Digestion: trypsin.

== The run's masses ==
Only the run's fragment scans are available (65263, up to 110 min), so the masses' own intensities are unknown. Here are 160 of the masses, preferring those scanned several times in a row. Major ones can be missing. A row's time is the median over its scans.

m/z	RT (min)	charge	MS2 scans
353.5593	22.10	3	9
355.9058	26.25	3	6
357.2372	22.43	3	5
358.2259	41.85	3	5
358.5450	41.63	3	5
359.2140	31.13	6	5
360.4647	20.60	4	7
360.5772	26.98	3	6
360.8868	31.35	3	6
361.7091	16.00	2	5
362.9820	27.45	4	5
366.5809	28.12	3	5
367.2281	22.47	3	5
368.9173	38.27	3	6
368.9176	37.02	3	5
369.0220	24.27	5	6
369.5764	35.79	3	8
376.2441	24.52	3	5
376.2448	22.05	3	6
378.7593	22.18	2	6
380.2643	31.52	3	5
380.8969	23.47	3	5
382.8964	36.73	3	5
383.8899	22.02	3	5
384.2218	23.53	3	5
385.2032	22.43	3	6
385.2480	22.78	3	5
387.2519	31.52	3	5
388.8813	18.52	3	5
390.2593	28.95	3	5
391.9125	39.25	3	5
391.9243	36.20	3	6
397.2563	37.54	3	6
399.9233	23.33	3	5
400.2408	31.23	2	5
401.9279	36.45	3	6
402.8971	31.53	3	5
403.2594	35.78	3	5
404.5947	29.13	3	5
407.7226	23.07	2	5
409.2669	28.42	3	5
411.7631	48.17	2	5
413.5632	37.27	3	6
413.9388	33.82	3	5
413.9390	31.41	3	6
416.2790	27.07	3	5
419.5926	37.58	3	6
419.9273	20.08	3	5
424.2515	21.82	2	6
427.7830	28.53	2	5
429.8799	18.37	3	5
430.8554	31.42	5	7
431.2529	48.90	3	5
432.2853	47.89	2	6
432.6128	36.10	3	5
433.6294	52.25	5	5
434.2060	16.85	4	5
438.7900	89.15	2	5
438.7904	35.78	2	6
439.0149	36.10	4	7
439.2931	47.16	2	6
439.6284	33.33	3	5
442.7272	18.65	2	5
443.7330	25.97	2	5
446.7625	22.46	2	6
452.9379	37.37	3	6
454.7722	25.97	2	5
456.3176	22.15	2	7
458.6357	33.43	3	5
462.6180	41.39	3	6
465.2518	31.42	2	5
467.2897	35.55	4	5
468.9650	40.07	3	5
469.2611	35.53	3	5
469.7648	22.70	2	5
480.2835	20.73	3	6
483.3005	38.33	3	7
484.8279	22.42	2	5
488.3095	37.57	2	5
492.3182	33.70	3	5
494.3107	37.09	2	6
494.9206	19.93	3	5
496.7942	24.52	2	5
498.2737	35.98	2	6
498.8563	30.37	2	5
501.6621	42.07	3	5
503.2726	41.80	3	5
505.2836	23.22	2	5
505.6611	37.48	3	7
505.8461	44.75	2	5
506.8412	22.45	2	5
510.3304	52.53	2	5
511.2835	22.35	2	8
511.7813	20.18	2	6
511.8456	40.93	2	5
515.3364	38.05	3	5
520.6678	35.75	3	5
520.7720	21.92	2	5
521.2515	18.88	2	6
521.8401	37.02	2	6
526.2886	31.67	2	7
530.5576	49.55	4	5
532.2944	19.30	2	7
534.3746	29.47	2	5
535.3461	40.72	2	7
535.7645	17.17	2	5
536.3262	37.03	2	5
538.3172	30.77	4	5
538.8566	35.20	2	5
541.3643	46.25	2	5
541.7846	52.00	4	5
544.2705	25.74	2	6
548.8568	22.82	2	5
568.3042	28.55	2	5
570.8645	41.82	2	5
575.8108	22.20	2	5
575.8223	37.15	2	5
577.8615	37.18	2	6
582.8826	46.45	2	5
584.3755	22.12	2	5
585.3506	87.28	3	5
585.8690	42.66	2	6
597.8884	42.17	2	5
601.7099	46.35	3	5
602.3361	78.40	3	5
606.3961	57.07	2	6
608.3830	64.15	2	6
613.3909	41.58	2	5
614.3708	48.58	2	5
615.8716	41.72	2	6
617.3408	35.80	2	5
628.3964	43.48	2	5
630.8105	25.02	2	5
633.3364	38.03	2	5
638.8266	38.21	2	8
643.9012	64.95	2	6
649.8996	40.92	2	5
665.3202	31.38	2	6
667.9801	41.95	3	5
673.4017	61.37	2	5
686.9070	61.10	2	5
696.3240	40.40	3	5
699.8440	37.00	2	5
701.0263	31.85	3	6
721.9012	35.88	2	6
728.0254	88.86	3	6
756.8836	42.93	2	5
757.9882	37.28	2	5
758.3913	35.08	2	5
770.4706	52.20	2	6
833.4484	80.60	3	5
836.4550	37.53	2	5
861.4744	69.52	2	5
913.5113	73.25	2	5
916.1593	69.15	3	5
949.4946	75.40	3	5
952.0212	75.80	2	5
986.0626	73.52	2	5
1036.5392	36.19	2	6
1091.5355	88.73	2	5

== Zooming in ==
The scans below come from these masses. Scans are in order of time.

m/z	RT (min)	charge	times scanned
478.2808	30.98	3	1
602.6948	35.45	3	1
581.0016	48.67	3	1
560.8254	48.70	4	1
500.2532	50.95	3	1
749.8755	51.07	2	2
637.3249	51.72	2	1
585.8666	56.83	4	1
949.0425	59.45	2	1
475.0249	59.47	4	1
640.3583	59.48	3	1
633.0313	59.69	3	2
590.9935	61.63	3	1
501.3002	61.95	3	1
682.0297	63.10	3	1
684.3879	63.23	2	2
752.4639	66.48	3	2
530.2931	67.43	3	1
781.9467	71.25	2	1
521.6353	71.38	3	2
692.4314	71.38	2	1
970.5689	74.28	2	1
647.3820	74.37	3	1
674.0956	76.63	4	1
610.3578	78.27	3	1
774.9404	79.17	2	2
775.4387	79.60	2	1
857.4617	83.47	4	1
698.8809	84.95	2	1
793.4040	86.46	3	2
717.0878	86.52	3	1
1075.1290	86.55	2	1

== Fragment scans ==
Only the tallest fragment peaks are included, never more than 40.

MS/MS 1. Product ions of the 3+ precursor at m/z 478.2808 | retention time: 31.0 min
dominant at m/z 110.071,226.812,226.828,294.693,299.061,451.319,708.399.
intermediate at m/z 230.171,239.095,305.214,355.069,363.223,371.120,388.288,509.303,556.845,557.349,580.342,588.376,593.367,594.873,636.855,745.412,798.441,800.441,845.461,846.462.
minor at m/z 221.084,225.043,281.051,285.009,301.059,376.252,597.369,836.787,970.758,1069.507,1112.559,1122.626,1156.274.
Fragment ions: y1 at 451.319 | y2 at 588.376 | y2++ at 294.693 | y3++ at 363.223 | b2 at 509.303 | b3 at 580.342 | b4 at 708.399 | b5 at 845.461 | imm(H) at 110.071 | tag ion at 305.214 | b5 M+1 at 846.462
Candidate: (+304.21)-GFAQHHK(+304.21)
Probability correct: 0.99

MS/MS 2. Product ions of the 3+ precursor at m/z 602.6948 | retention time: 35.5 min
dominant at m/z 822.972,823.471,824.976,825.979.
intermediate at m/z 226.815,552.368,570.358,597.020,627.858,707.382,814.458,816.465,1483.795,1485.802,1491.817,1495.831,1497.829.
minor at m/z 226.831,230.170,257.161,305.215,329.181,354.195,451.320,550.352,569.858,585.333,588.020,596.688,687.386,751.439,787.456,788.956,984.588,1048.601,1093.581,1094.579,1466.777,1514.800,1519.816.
Fragment ions: y1 at 451.320 | y2 at 552.368 | y4++ at 550.352 | b3 at 707.382 | b3++ at 354.195 | b5++ at 627.858 | parent-H2O+++ at 596.688 | parent-NH3+++ at 597.020 | tag ion at 305.215
Candidate: (+304.21)-RMDK(+304.21)DTK(+304.21)
Probability correct: 0.85

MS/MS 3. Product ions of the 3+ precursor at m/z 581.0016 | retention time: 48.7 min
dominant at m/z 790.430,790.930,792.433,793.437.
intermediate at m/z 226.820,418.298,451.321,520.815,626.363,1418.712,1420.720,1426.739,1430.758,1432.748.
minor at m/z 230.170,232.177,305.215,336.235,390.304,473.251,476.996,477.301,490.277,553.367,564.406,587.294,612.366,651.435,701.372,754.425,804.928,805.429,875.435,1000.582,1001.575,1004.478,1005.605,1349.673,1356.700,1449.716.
Fragment ions: y4 at 490.277 | y6 at 701.372 | y8 at 875.435 | y9 at 1004.478 | b3++ at 477.301 | b4++ at 520.815 | b6++ at 626.363 | y4-NH3 at 473.251 | y5-NH3 at 587.294 | tag ion at 305.215
Candidate: (+304.21)-K(+304.21)ESSPNPFAR
Probability correct: 0.90

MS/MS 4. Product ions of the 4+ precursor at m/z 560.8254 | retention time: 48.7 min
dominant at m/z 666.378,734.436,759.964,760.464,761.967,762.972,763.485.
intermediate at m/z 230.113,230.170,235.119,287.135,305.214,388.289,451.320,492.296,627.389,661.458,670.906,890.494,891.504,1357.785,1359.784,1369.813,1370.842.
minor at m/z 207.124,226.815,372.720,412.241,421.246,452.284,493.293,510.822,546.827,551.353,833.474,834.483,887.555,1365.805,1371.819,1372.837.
Fragment ions: y1 at 451.320 | y4 at 734.436 | y6++ at 627.389 | y7++ at 670.906 | y8+++ at 493.293 | b1 at 452.284 | b2 at 551.353 | b3 at 666.378 | tag ion at 305.214
Candidate: (+304.21)-FVDPHSSK(+304.21)PADK(+304.21)
Probability correct: 0.99

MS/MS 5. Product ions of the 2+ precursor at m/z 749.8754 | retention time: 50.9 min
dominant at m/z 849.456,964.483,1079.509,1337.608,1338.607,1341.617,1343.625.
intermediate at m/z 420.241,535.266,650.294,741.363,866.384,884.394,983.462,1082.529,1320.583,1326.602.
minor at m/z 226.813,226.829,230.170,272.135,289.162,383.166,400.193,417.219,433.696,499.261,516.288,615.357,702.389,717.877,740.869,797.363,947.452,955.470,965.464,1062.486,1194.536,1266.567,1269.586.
Fragment ions: y2 at 289.162 | y3 at 417.219 | y4 at 516.288 | y5 at 615.357 | y6 at 702.389 | y7 at 849.456 | y8 at 964.483 | y9 at 1079.509 | b1 at 420.241 | b2 at 535.266 | b3 at 650.294 | b4 at 797.363 | b5 at 884.394 | b6 at 983.462 | b7 at 1082.529 | y2-NH3 at 272.135 | y3-NH3 at 400.193 | y4-NH3 at 499.261 | y8-NH3 at 947.452 | y9-NH3 at 1062.486 | b5-H2O at 866.384 | a6 at 955.470 | parent-H2O++ at 740.869 | parent-NH3++ at 741.363
Candidate: (+304.21)-DDDFSVVQNR
Probability correct: 0.99

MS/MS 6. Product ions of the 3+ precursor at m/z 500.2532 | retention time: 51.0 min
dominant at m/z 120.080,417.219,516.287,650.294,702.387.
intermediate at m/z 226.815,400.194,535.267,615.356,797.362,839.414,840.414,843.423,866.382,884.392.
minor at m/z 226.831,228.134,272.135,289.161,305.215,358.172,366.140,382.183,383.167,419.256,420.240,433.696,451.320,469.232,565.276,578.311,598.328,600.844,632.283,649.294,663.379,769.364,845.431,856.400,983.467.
The same neutral mass as scan 5, in a different charge state and at about the same time. The peaks in common include that scan's b4, b5, b6, y2, y3, y4, y5 and y6.
Fragment ions: y2 at 289.161 | y3 at 417.219 | y4 at 516.287 | y5 at 615.356 | y6 at 702.387 | b1 at 420.240 | b2 at 535.267 | b3 at 650.294 | b4 at 797.362 | b5 at 884.392 | b6 at 983.467 | y2-NH3 at 272.135 | y3-NH3 at 400.194 | y5-NH3 at 598.328 | b3-H2O at 632.283 | b5-H2O at 866.382 | a4 at 769.364 | a5 at 856.400 | int. VQ at 228.134 | imm(F) at 120.080 | tag ion at 305.215
Candidate: (+304.21)-DDDFSVVQNR
Probability correct: 0.99

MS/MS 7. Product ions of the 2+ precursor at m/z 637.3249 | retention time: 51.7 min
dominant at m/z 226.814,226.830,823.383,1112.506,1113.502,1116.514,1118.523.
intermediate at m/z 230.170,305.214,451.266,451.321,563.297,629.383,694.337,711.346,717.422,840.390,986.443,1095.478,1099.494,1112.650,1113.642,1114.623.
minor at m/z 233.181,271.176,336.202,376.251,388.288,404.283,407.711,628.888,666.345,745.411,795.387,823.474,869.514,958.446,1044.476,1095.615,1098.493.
Fragment ions: y3 at 451.266 | y5 at 711.346 | y6 at 840.390 | b2 at 563.297 | b3 at 694.337 | b4 at 823.383 | b5 at 986.443 | y2-NH3 at 271.176 | a3 at 666.345 | a4 at 795.387 | a5 at 958.446 | tag ion at 305.214
Candidate: (+304.21)-EEMEYIR
Probability correct: 0.99

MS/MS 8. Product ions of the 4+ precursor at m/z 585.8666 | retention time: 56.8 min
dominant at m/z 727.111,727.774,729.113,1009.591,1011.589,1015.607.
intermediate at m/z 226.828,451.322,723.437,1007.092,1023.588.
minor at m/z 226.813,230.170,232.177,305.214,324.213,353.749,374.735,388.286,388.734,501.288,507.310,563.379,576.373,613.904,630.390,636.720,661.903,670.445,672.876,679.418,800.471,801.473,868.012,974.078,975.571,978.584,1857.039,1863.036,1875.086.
Fragment ions: y1 at 451.322 | y4++ at 563.379 | y5++ at 613.904 | y6++ at 670.445 | b3++ at 324.213 | b4++ at 388.734 | b6++ at 501.288 | b9++ at 672.876 | b3-NH3 at 630.390 | tag ion at 305.214
Candidate: (+304.21)-SVREPQLTELK(+304.21)K(+304.21)
Probability correct: 0.90

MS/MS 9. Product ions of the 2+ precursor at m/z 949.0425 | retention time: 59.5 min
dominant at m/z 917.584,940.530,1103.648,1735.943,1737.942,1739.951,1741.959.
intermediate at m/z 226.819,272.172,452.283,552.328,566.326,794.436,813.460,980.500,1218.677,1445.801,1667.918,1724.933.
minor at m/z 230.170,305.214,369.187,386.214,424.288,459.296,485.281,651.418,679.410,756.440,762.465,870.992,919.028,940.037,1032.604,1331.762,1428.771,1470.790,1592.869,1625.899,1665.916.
Fragment ions: y2 at 272.172 | y3 at 386.214 | y4 at 485.281 | y5 at 917.584 | y5++ at 459.296 | y6 at 1032.604 | y7 at 1103.648 | y7++ at 552.328 | y8 at 1218.677 | y9 at 1331.762 | y10 at 1445.801 | b1 at 452.283 | b2 at 566.326 | b3 at 679.410 | b4 at 794.436 | b6 at 980.500 | b8++ at 756.440 | b9 at 1625.899 | b9++ at 813.460 | y3-NH3 at 369.187 | y10-NH3 at 1428.771 | a1 at 424.288 | a3 at 651.418 | parent-H2O++ at 940.037 | parent-NH3++ at 940.530 | tag ion at 305.214
Candidate: (+304.21)-FNIDADK(+304.21)VNPR
Probability correct: 0.99

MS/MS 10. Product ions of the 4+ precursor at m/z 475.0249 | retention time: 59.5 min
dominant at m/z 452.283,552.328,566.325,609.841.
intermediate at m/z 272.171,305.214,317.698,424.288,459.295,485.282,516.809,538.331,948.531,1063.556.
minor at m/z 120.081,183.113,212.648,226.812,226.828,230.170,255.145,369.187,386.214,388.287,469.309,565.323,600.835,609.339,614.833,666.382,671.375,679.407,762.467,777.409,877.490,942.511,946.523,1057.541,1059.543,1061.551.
The same neutral mass as scan 9, in a different charge state and at about the same time. Recurring here: that scan's b1, b2, b3, y2, y3, y4, y5++ and y7++.
Fragment ions: y2 at 272.171 | y3 at 386.214 | y4 at 485.282 | y5++ at 459.295 | y6++ at 516.809 | y7++ at 552.328 | y8++ at 609.841 | y9++ at 666.382 | b1 at 452.283 | b2 at 566.325 | b3 at 679.407 | y2-NH3 at 255.145 | y3-NH3 at 369.187 | y8-H2O++ at 600.835 | b4-NH3 at 777.409 | a1 at 424.288 | a2 at 538.331 | imm(F) at 120.081 | tag ion at 305.214
Candidate: (+304.21)-FNIDADK(+304.21)VNPR
Probability correct: 0.99

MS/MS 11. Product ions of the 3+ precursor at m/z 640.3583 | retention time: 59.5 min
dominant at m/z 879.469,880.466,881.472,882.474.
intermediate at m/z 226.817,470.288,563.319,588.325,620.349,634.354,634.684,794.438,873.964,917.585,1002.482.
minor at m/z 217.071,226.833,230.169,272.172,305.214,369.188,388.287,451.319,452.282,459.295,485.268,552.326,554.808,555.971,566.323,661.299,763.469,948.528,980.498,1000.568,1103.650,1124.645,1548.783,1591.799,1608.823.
Compared with scan 10, the neutral mass is about 21.98 Da heavier. The peaks in common include scan 10's b1, b2, y2 and y5++. Moved by the same mass, divided by the ion's charge: that scan's y7++ to 563.319.
Fragment ions: y2 at 272.172 | y5 at 917.585 | y5++ at 459.295 | y7++ at 563.319 | b1 at 452.282 | b2 at 566.323 | b4 at 794.438 | b6 at 1002.482 | y3-NH3 at 369.188 | y7-NH3++ at 554.808 | parent-H2O+++ at 634.354 | parent-NH3+++ at 634.684 | tag ion at 305.214
Candidate: (+304.21)-FNIDADK(+304.21)VNPR with a sodium ion in place of a proton (+21.982 Da) (unlocalised)
Probability correct: 0.90

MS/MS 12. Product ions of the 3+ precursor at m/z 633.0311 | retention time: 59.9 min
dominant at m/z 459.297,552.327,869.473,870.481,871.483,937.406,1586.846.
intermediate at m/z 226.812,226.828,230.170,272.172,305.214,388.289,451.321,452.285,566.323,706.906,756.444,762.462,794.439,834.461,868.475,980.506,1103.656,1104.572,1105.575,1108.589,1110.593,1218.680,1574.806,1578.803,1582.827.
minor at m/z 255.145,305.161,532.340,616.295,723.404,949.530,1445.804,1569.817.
Same neutral mass as scan 10, in a different charge state and at about the same time. The peaks in common include that scan's b1, b2, y2, y5++ and y7++.
Fragment ions: y2 at 272.172 | y5++ at 459.297 | y7 at 1103.656 | y7++ at 552.327 | y8 at 1218.680 | y10 at 1445.804 | y10++ at 723.404 | b1 at 452.285 | b2 at 566.323 | b4 at 794.439 | b6 at 980.506 | b7++ at 706.906 | b8++ at 756.444 | y2-NH3 at 255.145 | tag ion at 305.214
Candidate: (+304.21)-FNIDADK(+304.21)VNPR
Probability correct: 0.99

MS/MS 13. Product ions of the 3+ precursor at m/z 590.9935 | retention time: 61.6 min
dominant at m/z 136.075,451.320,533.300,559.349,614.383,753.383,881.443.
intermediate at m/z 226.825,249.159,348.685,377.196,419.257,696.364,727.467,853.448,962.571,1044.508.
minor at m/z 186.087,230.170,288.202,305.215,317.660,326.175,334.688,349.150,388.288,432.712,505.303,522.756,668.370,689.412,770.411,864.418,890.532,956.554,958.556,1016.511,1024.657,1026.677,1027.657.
Fragment ions: y1 at 451.320 | y2 at 614.383 | y3 at 727.467 | y4 at 890.532 | b1 at 419.257 | b2 at 533.300 | b3 at 696.364 | b4 at 753.383 | b5 at 881.443 | b6 at 1044.508 | b5-NH3 at 864.418 | a2 at 505.303 | a3 at 668.370 | a5 at 853.448 | a6 at 1016.511 | int. GQ at 186.087 | int. YGQ at 349.150 | imm(Y) at 136.075 | tag ion at 305.215
Candidate: (+304.21)-NNYGQYLYK(+304.21)
Probability correct: 0.99

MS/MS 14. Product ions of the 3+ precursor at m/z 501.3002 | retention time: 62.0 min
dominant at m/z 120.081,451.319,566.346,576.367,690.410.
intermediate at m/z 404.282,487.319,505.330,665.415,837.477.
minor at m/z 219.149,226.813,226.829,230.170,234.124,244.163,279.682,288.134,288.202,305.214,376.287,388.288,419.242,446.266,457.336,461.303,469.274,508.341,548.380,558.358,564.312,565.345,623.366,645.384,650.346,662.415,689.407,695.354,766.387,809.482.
Fragment ions: y1 at 451.319 | y2 at 566.346 | y3 at 665.415 | b1 at 404.282 | b2 at 505.330 | b3 at 576.367 | b4 at 690.410 | b5 at 837.477 | b2-H2O at 487.319 | b3-H2O at 558.358 | a1 at 376.287 | a4 at 662.415 | a5 at 809.482 | imm(F) at 120.081 | tag ion at 305.214
Candidate: (+304.21)-VTANFVDK(+304.21)
Probability correct: 0.99
Looks chimeric with: (+304.21)-MAGMAIDGK(+304.21) [z=3] - y2 at 508.341 | b3 at 564.312 | y3 at 623.366 | b4 at 695.354 | b5 at 766.387

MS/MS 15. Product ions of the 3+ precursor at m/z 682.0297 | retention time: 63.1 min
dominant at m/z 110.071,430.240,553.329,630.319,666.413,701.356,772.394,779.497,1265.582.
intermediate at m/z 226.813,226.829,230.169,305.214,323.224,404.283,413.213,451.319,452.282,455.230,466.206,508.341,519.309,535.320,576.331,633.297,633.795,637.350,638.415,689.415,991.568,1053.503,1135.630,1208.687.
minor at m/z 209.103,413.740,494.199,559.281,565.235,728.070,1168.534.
Fragment ions: y4 at 430.240 | y5 at 559.281 | y6 at 630.319 | y7 at 701.356 | y8 at 772.394 | y9++ at 455.230 | y11 at 1053.503 | y12 at 1168.534 | y13 at 1265.582 | y13++ at 633.297 | b1 at 452.282 | b2 at 553.329 | b3 at 666.413 | b4 at 779.497 | b6 at 991.568 | b8 at 1135.630 | y4-NH3 at 413.213 | b2-H2O at 535.320 | a3 at 638.415 | int. HA at 209.103 | int. PDSGH at 494.199 | int. PDSGHA at 565.235 | imm(H) at 110.071 | tag ion at 305.214 | y13++ M+1 at 633.795
Candidate: (+304.21)-FTIIPDSGHAAAEPGTR
Probability correct: 0.99

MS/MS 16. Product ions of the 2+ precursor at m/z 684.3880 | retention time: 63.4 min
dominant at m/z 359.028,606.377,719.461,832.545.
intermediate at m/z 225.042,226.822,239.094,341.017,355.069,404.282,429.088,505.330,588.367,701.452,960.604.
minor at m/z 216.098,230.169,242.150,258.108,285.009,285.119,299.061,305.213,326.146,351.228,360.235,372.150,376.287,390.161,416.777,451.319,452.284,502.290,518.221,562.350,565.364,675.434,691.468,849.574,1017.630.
Fragment ions: b1 at 404.282 | b2 at 505.330 | b3 at 606.377 | b4 at 719.461 | b5 at 832.545 | b6 at 960.604 | b7 at 1017.630 | y5-H2O at 390.161 | y6-H2O at 518.221 | b3-H2O at 588.367 | b4-H2O at 701.452 | a1 at 376.287 | a4 at 691.468 | int. GGT at 216.098 | int. IQ at 242.150 | tag ion at 305.213
Candidate: (+304.21)-VTTIIQGGTSS
Probability correct: 0.99

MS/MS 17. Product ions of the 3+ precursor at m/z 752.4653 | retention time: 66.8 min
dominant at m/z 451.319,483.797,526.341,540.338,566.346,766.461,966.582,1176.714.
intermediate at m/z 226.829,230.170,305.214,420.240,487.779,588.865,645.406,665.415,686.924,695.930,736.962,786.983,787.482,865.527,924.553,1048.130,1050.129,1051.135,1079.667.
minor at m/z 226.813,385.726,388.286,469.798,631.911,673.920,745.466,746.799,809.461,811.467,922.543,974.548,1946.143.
Fragment ions: y1 at 451.319 | y2 at 566.346 | y3 at 665.415 | y4 at 766.461 | y5 at 865.527 | b1 at 420.240 | b3 at 966.582 | b3++ at 483.797 | b4 at 1079.667 | b4++ at 540.338 | b5 at 1176.714 | b5++ at 588.865 | b6++ at 645.406 | b7++ at 695.930 | b8++ at 745.466 | b7-H2O++ at 686.924 | b9-H2O++ at 786.983 | b9-NH3++ at 787.482 | tag ion at 305.214
Candidate: (+304.21)-DK(+304.21)NIPLTVTVDK(+304.21)
Probability correct: 0.99

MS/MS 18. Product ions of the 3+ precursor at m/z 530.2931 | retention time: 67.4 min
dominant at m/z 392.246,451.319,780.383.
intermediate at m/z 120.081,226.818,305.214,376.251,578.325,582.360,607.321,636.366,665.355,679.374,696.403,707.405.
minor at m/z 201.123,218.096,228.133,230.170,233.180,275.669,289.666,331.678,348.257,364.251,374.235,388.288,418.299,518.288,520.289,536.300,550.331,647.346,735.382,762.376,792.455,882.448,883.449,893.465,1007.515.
Fragment ions: y1 at 451.319 | y2 at 582.360 | y3 at 696.403 | b1 at 392.246 | b2 at 578.325 | b3 at 665.355 | b4 at 780.383 | b5 at 893.465 | b6 at 1007.515 | y3-NH3 at 679.374 | y4-NH3 at 792.455 | b3-H2O at 647.346 | b4-H2O at 762.376 | a1 at 364.251 | a2 at 550.331 | int. LN at 228.133 | tag ion at 305.214
Candidate: (+304.21)-SWSDLNMK(+304.21)
Probability correct: 0.99

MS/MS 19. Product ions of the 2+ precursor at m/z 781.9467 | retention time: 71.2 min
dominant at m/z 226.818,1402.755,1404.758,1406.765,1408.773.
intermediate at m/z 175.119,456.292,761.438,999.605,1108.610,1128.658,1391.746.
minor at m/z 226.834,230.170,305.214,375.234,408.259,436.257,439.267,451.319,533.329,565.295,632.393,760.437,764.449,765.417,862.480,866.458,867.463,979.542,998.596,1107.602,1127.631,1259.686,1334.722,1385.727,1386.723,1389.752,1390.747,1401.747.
Fragment ions: y1 at 175.119 | y4 at 456.292 | y9 at 998.596 | y10 at 1127.631 | b1 at 436.257 | b2 at 565.295 | b4 at 765.417 | b5 at 866.458 | b6 at 979.542 | b7 at 1107.602 | y4-NH3 at 439.267 | a1 at 408.259 | tag ion at 305.214 | b5 M+1 at 867.463
Candidate: (+304.21)-MESLTLQPIAR
Probability correct: 0.99

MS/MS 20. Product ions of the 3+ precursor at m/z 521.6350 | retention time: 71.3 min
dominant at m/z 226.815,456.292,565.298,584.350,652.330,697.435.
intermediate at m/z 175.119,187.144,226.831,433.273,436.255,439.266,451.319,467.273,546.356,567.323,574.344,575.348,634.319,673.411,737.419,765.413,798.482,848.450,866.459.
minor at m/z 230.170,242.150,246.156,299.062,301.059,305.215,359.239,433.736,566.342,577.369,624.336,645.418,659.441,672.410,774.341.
Same neutral mass as scan 19, in a different charge state and at about the same time. Recurring here: scan 19's b1, b2, b4, b5, y1 and y4.
Fragment ions: y1 at 175.119 | y2 at 246.156 | y3 at 359.239 | y4 at 456.292 | y5 at 584.350 | y6 at 697.435 | y7 at 798.482 | b1 at 436.255 | b2 at 565.298 | b3 at 652.330 | b4 at 765.413 | b5 at 866.459 | y4-NH3 at 439.266 | y5-NH3 at 567.323 | b3-H2O at 634.319 | b5-H2O at 848.450 | a3 at 624.336 | a4 at 737.419 | int. LQ at 242.150 | tag ion at 305.215
Candidate: (+304.21)-MESLTLQPIAR
Probability correct: 0.99

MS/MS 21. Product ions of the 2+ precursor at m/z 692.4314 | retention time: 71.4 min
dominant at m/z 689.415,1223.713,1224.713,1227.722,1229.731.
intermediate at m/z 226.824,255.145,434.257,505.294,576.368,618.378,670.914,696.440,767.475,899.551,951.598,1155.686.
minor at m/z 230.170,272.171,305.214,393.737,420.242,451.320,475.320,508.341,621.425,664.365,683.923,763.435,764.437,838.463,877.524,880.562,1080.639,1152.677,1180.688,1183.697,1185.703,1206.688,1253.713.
Fragment ions: y1 at 451.320 | y2 at 508.341 | y3 at 621.425 | b1 at 420.242 | b3 at 664.365 | b4 at 763.435 | parent-NH3++ at 683.923 | tag ion at 305.214
Candidate: (+304.21)-DMLVIGK(+304.21)
Probability correct: 0.90

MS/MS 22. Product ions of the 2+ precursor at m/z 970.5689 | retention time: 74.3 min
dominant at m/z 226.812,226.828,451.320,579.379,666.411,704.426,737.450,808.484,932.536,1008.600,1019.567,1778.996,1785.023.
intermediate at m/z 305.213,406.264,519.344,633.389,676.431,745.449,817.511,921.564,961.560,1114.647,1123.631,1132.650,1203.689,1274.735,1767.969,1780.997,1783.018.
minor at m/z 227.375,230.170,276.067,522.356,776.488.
Fragment ions: y1 at 451.320 | y2 at 522.356 | y3 at 579.379 | y4 at 666.411 | y5 at 737.450 | y6 at 808.484 | y7 at 921.564 | y8 at 1008.600 | y9 at 1123.631 | b1 at 406.264 | b2 at 519.344 | b3 at 633.389 | b4 at 704.426 | b5 at 817.511 | b6 at 932.536 | b7 at 1019.567 | b8 at 1132.650 | b9 at 1203.689 | b10 at 1274.735 | b8-H2O at 1114.647 | a4 at 676.431 | parent-H2O++ at 961.560 | tag ion at 305.213
Candidate: (+304.21)-TLNAIDSLAASGAK(+304.21)
Probability correct: 0.99

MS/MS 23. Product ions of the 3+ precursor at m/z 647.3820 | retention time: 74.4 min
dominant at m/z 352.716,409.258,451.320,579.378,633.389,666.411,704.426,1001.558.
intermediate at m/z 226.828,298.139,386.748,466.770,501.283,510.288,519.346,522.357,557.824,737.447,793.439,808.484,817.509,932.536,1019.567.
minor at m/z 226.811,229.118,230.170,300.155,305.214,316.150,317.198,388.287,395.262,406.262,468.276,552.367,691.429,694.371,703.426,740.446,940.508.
The same neutral mass as scan 22, at another charge and at about the same time. The peaks in common include scan 22's b6, b7, y1, y2, y3, y4, y5 and y6.
Fragment ions: y1 at 451.320 | y2 at 522.357 | y3 at 579.378 | y4 at 666.411 | y5 at 737.447 | y6 at 808.484 | b1 at 406.262 | b2 at 519.346 | b3 at 633.389 | b4 at 704.426 | b5 at 817.509 | b6 at 932.536 | b7 at 1019.567 | b7-H2O at 1001.558 | int. ID at 229.118 | int. IDS-H2O at 298.139 | int. AID at 300.155 | int. IDS at 316.150 | tag ion at 305.214
Candidate: (+304.21)-TLNAIDSLAASGAK(+304.21)
Probability correct: 0.99

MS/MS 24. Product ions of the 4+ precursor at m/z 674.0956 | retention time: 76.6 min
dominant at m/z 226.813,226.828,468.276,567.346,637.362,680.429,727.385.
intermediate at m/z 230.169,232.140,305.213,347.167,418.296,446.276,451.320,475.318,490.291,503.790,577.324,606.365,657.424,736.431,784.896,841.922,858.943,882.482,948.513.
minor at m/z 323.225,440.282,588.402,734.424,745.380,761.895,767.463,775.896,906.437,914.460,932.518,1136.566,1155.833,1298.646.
Fragment ions: y4++ at 446.276 | y5++ at 503.790 | y6++ at 577.324 | y9++ at 727.385 | y10++ at 784.896 | y11++ at 841.922 | y12++ at 906.437 | b1 at 468.276 | b2 at 567.346 | b3 at 680.429 | b4 at 767.463 | b5 at 882.482 | y10-H2O++ at 775.896 | a1 at 440.282 | tag ion at 305.213
Candidate: (+304.21)-YVLSDENN(+0.98)GGWFDK(+304.21)FHR
Probability correct: 0.98

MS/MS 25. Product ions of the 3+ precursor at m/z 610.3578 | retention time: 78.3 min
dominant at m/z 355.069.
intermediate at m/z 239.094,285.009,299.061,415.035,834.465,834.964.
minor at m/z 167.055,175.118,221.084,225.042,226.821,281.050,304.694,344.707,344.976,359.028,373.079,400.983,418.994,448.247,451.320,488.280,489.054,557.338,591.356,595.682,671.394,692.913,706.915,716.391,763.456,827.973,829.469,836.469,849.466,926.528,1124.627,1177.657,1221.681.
Fragment ions: y1 at 175.118 | y4 at 488.280 | y6 at 716.391 | y7 at 829.469 | y8 at 926.528 | y10 at 1124.627 | y11 at 1221.681 | b2++ at 304.694 | b7++ at 557.338 | b9++ at 671.394 | b10++ at 706.915 | b11++ at 763.456 | b12++ at 827.973 | b2-NH3 at 591.356 | b3-NH3++ at 344.707
Candidate: (+304.21)-FRPPTPIVEALER
Probability correct: 0.99

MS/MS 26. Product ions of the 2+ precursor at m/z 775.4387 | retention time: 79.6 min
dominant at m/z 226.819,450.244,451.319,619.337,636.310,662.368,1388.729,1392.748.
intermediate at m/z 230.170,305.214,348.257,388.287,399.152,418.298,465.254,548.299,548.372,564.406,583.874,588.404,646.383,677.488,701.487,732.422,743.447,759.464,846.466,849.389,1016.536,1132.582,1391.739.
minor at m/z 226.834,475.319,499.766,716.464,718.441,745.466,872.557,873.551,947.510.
Fragment ions: y3 at 450.244 | y5 at 636.310 | b1 at 418.298 | b2 at 475.319 | b3 at 588.404 | b4 at 701.487 | tag ion at 305.214
Candidate: (+304.21)-LGLLPDADFQR isolated at M+1
Probability correct: 0.99

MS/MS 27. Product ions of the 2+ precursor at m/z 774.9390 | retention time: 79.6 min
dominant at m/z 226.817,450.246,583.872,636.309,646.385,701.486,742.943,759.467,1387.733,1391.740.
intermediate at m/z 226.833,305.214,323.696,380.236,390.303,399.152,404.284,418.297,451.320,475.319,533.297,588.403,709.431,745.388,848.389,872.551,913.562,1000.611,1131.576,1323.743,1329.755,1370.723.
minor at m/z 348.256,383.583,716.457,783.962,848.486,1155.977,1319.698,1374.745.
Fragment ions: y3 at 450.246 | y5 at 636.309 | y7 at 848.389 | y10 at 1131.576 | b1 at 418.297 | b2 at 475.319 | b3 at 588.403 | b4 at 701.486 | b6 at 913.562 | b10 at 1374.745 | a1 at 390.303 | int. PDAD at 399.152 | tag ion at 305.214
Candidate: (+304.21)-LGLLPDADFQR
Probability correct: 0.99

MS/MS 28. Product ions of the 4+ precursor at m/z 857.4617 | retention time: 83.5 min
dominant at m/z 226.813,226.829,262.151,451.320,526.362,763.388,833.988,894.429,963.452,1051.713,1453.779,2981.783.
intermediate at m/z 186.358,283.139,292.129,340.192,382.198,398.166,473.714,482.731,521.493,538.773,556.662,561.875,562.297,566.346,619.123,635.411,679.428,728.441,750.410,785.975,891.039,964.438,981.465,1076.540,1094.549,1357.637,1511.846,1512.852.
Fragment ions: y1 at 451.320 | y4 at 1051.713 | y4++ at 526.362 | y5++ at 561.875 | y6++ at 635.411 | y8++ at 728.441 | y10++ at 833.988 | y20++ at 1453.779 | b4 at 763.388 | b5 at 894.429 | b6 at 981.465 | b7 at 1094.549 | b6-H2O at 963.452 | b6-NH3 at 964.438 | b7-H2O at 1076.540 | int. PNA at 283.139 | int. YQ at 292.129 | int. PNAD at 398.166
Candidate: (+304.21)-SENQMSLFDYQLPNADFAPAK(+304.21)K(+304.21)
Probability correct: 0.99

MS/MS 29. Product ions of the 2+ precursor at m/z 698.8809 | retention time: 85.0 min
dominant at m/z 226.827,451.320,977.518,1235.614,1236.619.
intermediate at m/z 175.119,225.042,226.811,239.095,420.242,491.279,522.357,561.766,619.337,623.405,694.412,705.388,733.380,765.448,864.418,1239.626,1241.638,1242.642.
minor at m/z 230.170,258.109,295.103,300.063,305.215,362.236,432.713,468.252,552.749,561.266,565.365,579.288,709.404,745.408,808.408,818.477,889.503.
Fragment ions: y1 at 175.119 | y5 at 579.288 | y8 at 977.518 | b1 at 420.242 | b3 at 705.388 | b4 at 818.477 | b5 at 889.503 | tag ion at 305.215
Candidate: (+304.21)-DWVLAFADR
Probability correct: 0.98

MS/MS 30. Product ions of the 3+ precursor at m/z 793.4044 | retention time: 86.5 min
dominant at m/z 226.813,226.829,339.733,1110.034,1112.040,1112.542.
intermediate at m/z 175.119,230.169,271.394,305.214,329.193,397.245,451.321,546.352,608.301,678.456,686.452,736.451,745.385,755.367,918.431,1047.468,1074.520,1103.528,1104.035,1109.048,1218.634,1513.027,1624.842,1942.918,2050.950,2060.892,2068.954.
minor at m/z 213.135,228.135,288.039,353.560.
Fragment ions: y1 at 175.119 | y3 at 678.456 | y3++ at 339.733 | y4++ at 397.245 | y7 at 1218.634 | y13 at 1942.918 | b3 at 608.301 | b4 at 755.367 | b5 at 918.431 | b6 at 1047.468 | tag ion at 305.214
Candidate: (+304.21)-MGDFYELFYDDAK(+304.21)R
Probability correct: 0.99

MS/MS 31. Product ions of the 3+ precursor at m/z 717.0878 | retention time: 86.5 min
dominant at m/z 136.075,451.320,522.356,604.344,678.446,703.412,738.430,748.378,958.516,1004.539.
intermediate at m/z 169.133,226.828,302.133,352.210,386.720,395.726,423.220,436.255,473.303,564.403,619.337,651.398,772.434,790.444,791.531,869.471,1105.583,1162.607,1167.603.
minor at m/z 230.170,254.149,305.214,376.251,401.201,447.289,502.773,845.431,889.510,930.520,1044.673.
Fragment ions: y1 at 451.320 | y2 at 564.403 | y3 at 678.446 | y4 at 791.531 | y7 at 1044.673 | b1 at 376.251 | b2 at 447.289 | b4 at 619.337 | b5 at 748.378 | b6 at 845.431 | b7 at 958.516 | b8 at 1105.583 | b9 at 1162.607 | a7 at 930.520 | int. GPV at 254.149 | tag ion at 305.214
Candidate: (+304.21)-AAGDEPLFGPVLNIK(+304.21)
Probability correct: 0.99

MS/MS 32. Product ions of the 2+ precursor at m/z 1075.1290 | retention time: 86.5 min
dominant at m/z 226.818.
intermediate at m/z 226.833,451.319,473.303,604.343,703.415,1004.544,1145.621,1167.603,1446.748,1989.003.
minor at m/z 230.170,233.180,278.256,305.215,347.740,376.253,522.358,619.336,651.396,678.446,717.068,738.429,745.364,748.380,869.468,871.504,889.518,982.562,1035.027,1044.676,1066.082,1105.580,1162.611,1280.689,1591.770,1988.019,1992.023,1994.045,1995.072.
The same neutral mass as scan 31, at another charge and at about the same time. The peaks in common include scan 31's b1, b4, b5, b8, b9, y1, y3 and y7.
Fragment ions: y1 at 451.319 | y3 at 678.446 | y7 at 1044.676 | b1 at 376.253 | b4 at 619.336 | b5 at 748.380 | b8 at 1105.580 | b9 at 1162.611 | tag ion at 305.215
Candidate: (+304.21)-AAGDEPLFGPVLNIK(+304.21)
Probability correct: 0.90

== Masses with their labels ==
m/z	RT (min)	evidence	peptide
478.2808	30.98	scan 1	(+304.21)-GFAQHHK(+304.21)
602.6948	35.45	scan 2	(+304.21)-RMDK(+304.21)DTK(+304.21)
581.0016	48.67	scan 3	(+304.21)-K(+304.21)ESSPNPFAR
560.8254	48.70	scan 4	(+304.21)-FVDPHSSK(+304.21)PADK(+304.21)
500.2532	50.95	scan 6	(+304.21)-DDDFSVVQNR
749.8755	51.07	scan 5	(+304.21)-DDDFSVVQNR
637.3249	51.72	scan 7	(+304.21)-EEMEYIR
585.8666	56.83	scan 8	(+304.21)-SVREPQLTELK(+304.21)K(+304.21)
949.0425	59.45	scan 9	(+304.21)-FNIDADK(+304.21)VNPR
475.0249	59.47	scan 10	(+304.21)-FNIDADK(+304.21)VNPR
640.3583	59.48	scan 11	(+304.21)-FNIDADK(+304.21)VNPR plus a sodium ion in place of a proton (+21.982 Da), site not determined
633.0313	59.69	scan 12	(+304.21)-FNIDADK(+304.21)VNPR
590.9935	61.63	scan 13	(+304.21)-NNYGQYLYK(+304.21)
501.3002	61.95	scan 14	(+304.21)-VTANFVDK(+304.21)
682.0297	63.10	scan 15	(+304.21)-FTIIPDSGHAAAEPGTR
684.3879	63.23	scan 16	(+304.21)-VTTIIQGGTSS
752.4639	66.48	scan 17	(+304.21)-DK(+304.21)NIPLTVTVDK(+304.21)
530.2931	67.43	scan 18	(+304.21)-SWSDLNMK(+304.21)
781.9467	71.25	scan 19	(+304.21)-MESLTLQPIAR
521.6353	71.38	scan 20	(+304.21)-MESLTLQPIAR
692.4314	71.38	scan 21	(+304.21)-DMLVIGK(+304.21)
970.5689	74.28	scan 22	(+304.21)-TLNAIDSLAASGAK(+304.21)
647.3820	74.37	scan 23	(+304.21)-TLNAIDSLAASGAK(+304.21)
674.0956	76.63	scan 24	(+304.21)-YVLSDENN(+0.98)GGWFDK(+304.21)FHR
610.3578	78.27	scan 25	(+304.21)-FRPPTPIVEALER
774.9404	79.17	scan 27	(+304.21)-LGLLPDADFQR
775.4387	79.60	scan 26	(+304.21)-LGLLPDADFQR isolated at M+1
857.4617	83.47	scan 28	(+304.21)-SENQMSLFDYQLPNADFAPAK(+304.21)K(+304.21)
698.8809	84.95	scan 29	(+304.21)-DWVLAFADR
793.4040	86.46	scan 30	(+304.21)-MGDFYELFYDDAK(+304.21)R
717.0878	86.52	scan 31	(+304.21)-AAGDEPLFGPVLNIK(+304.21)
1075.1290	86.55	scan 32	(+304.21)-AAGDEPLFGPVLNIK(+304.21)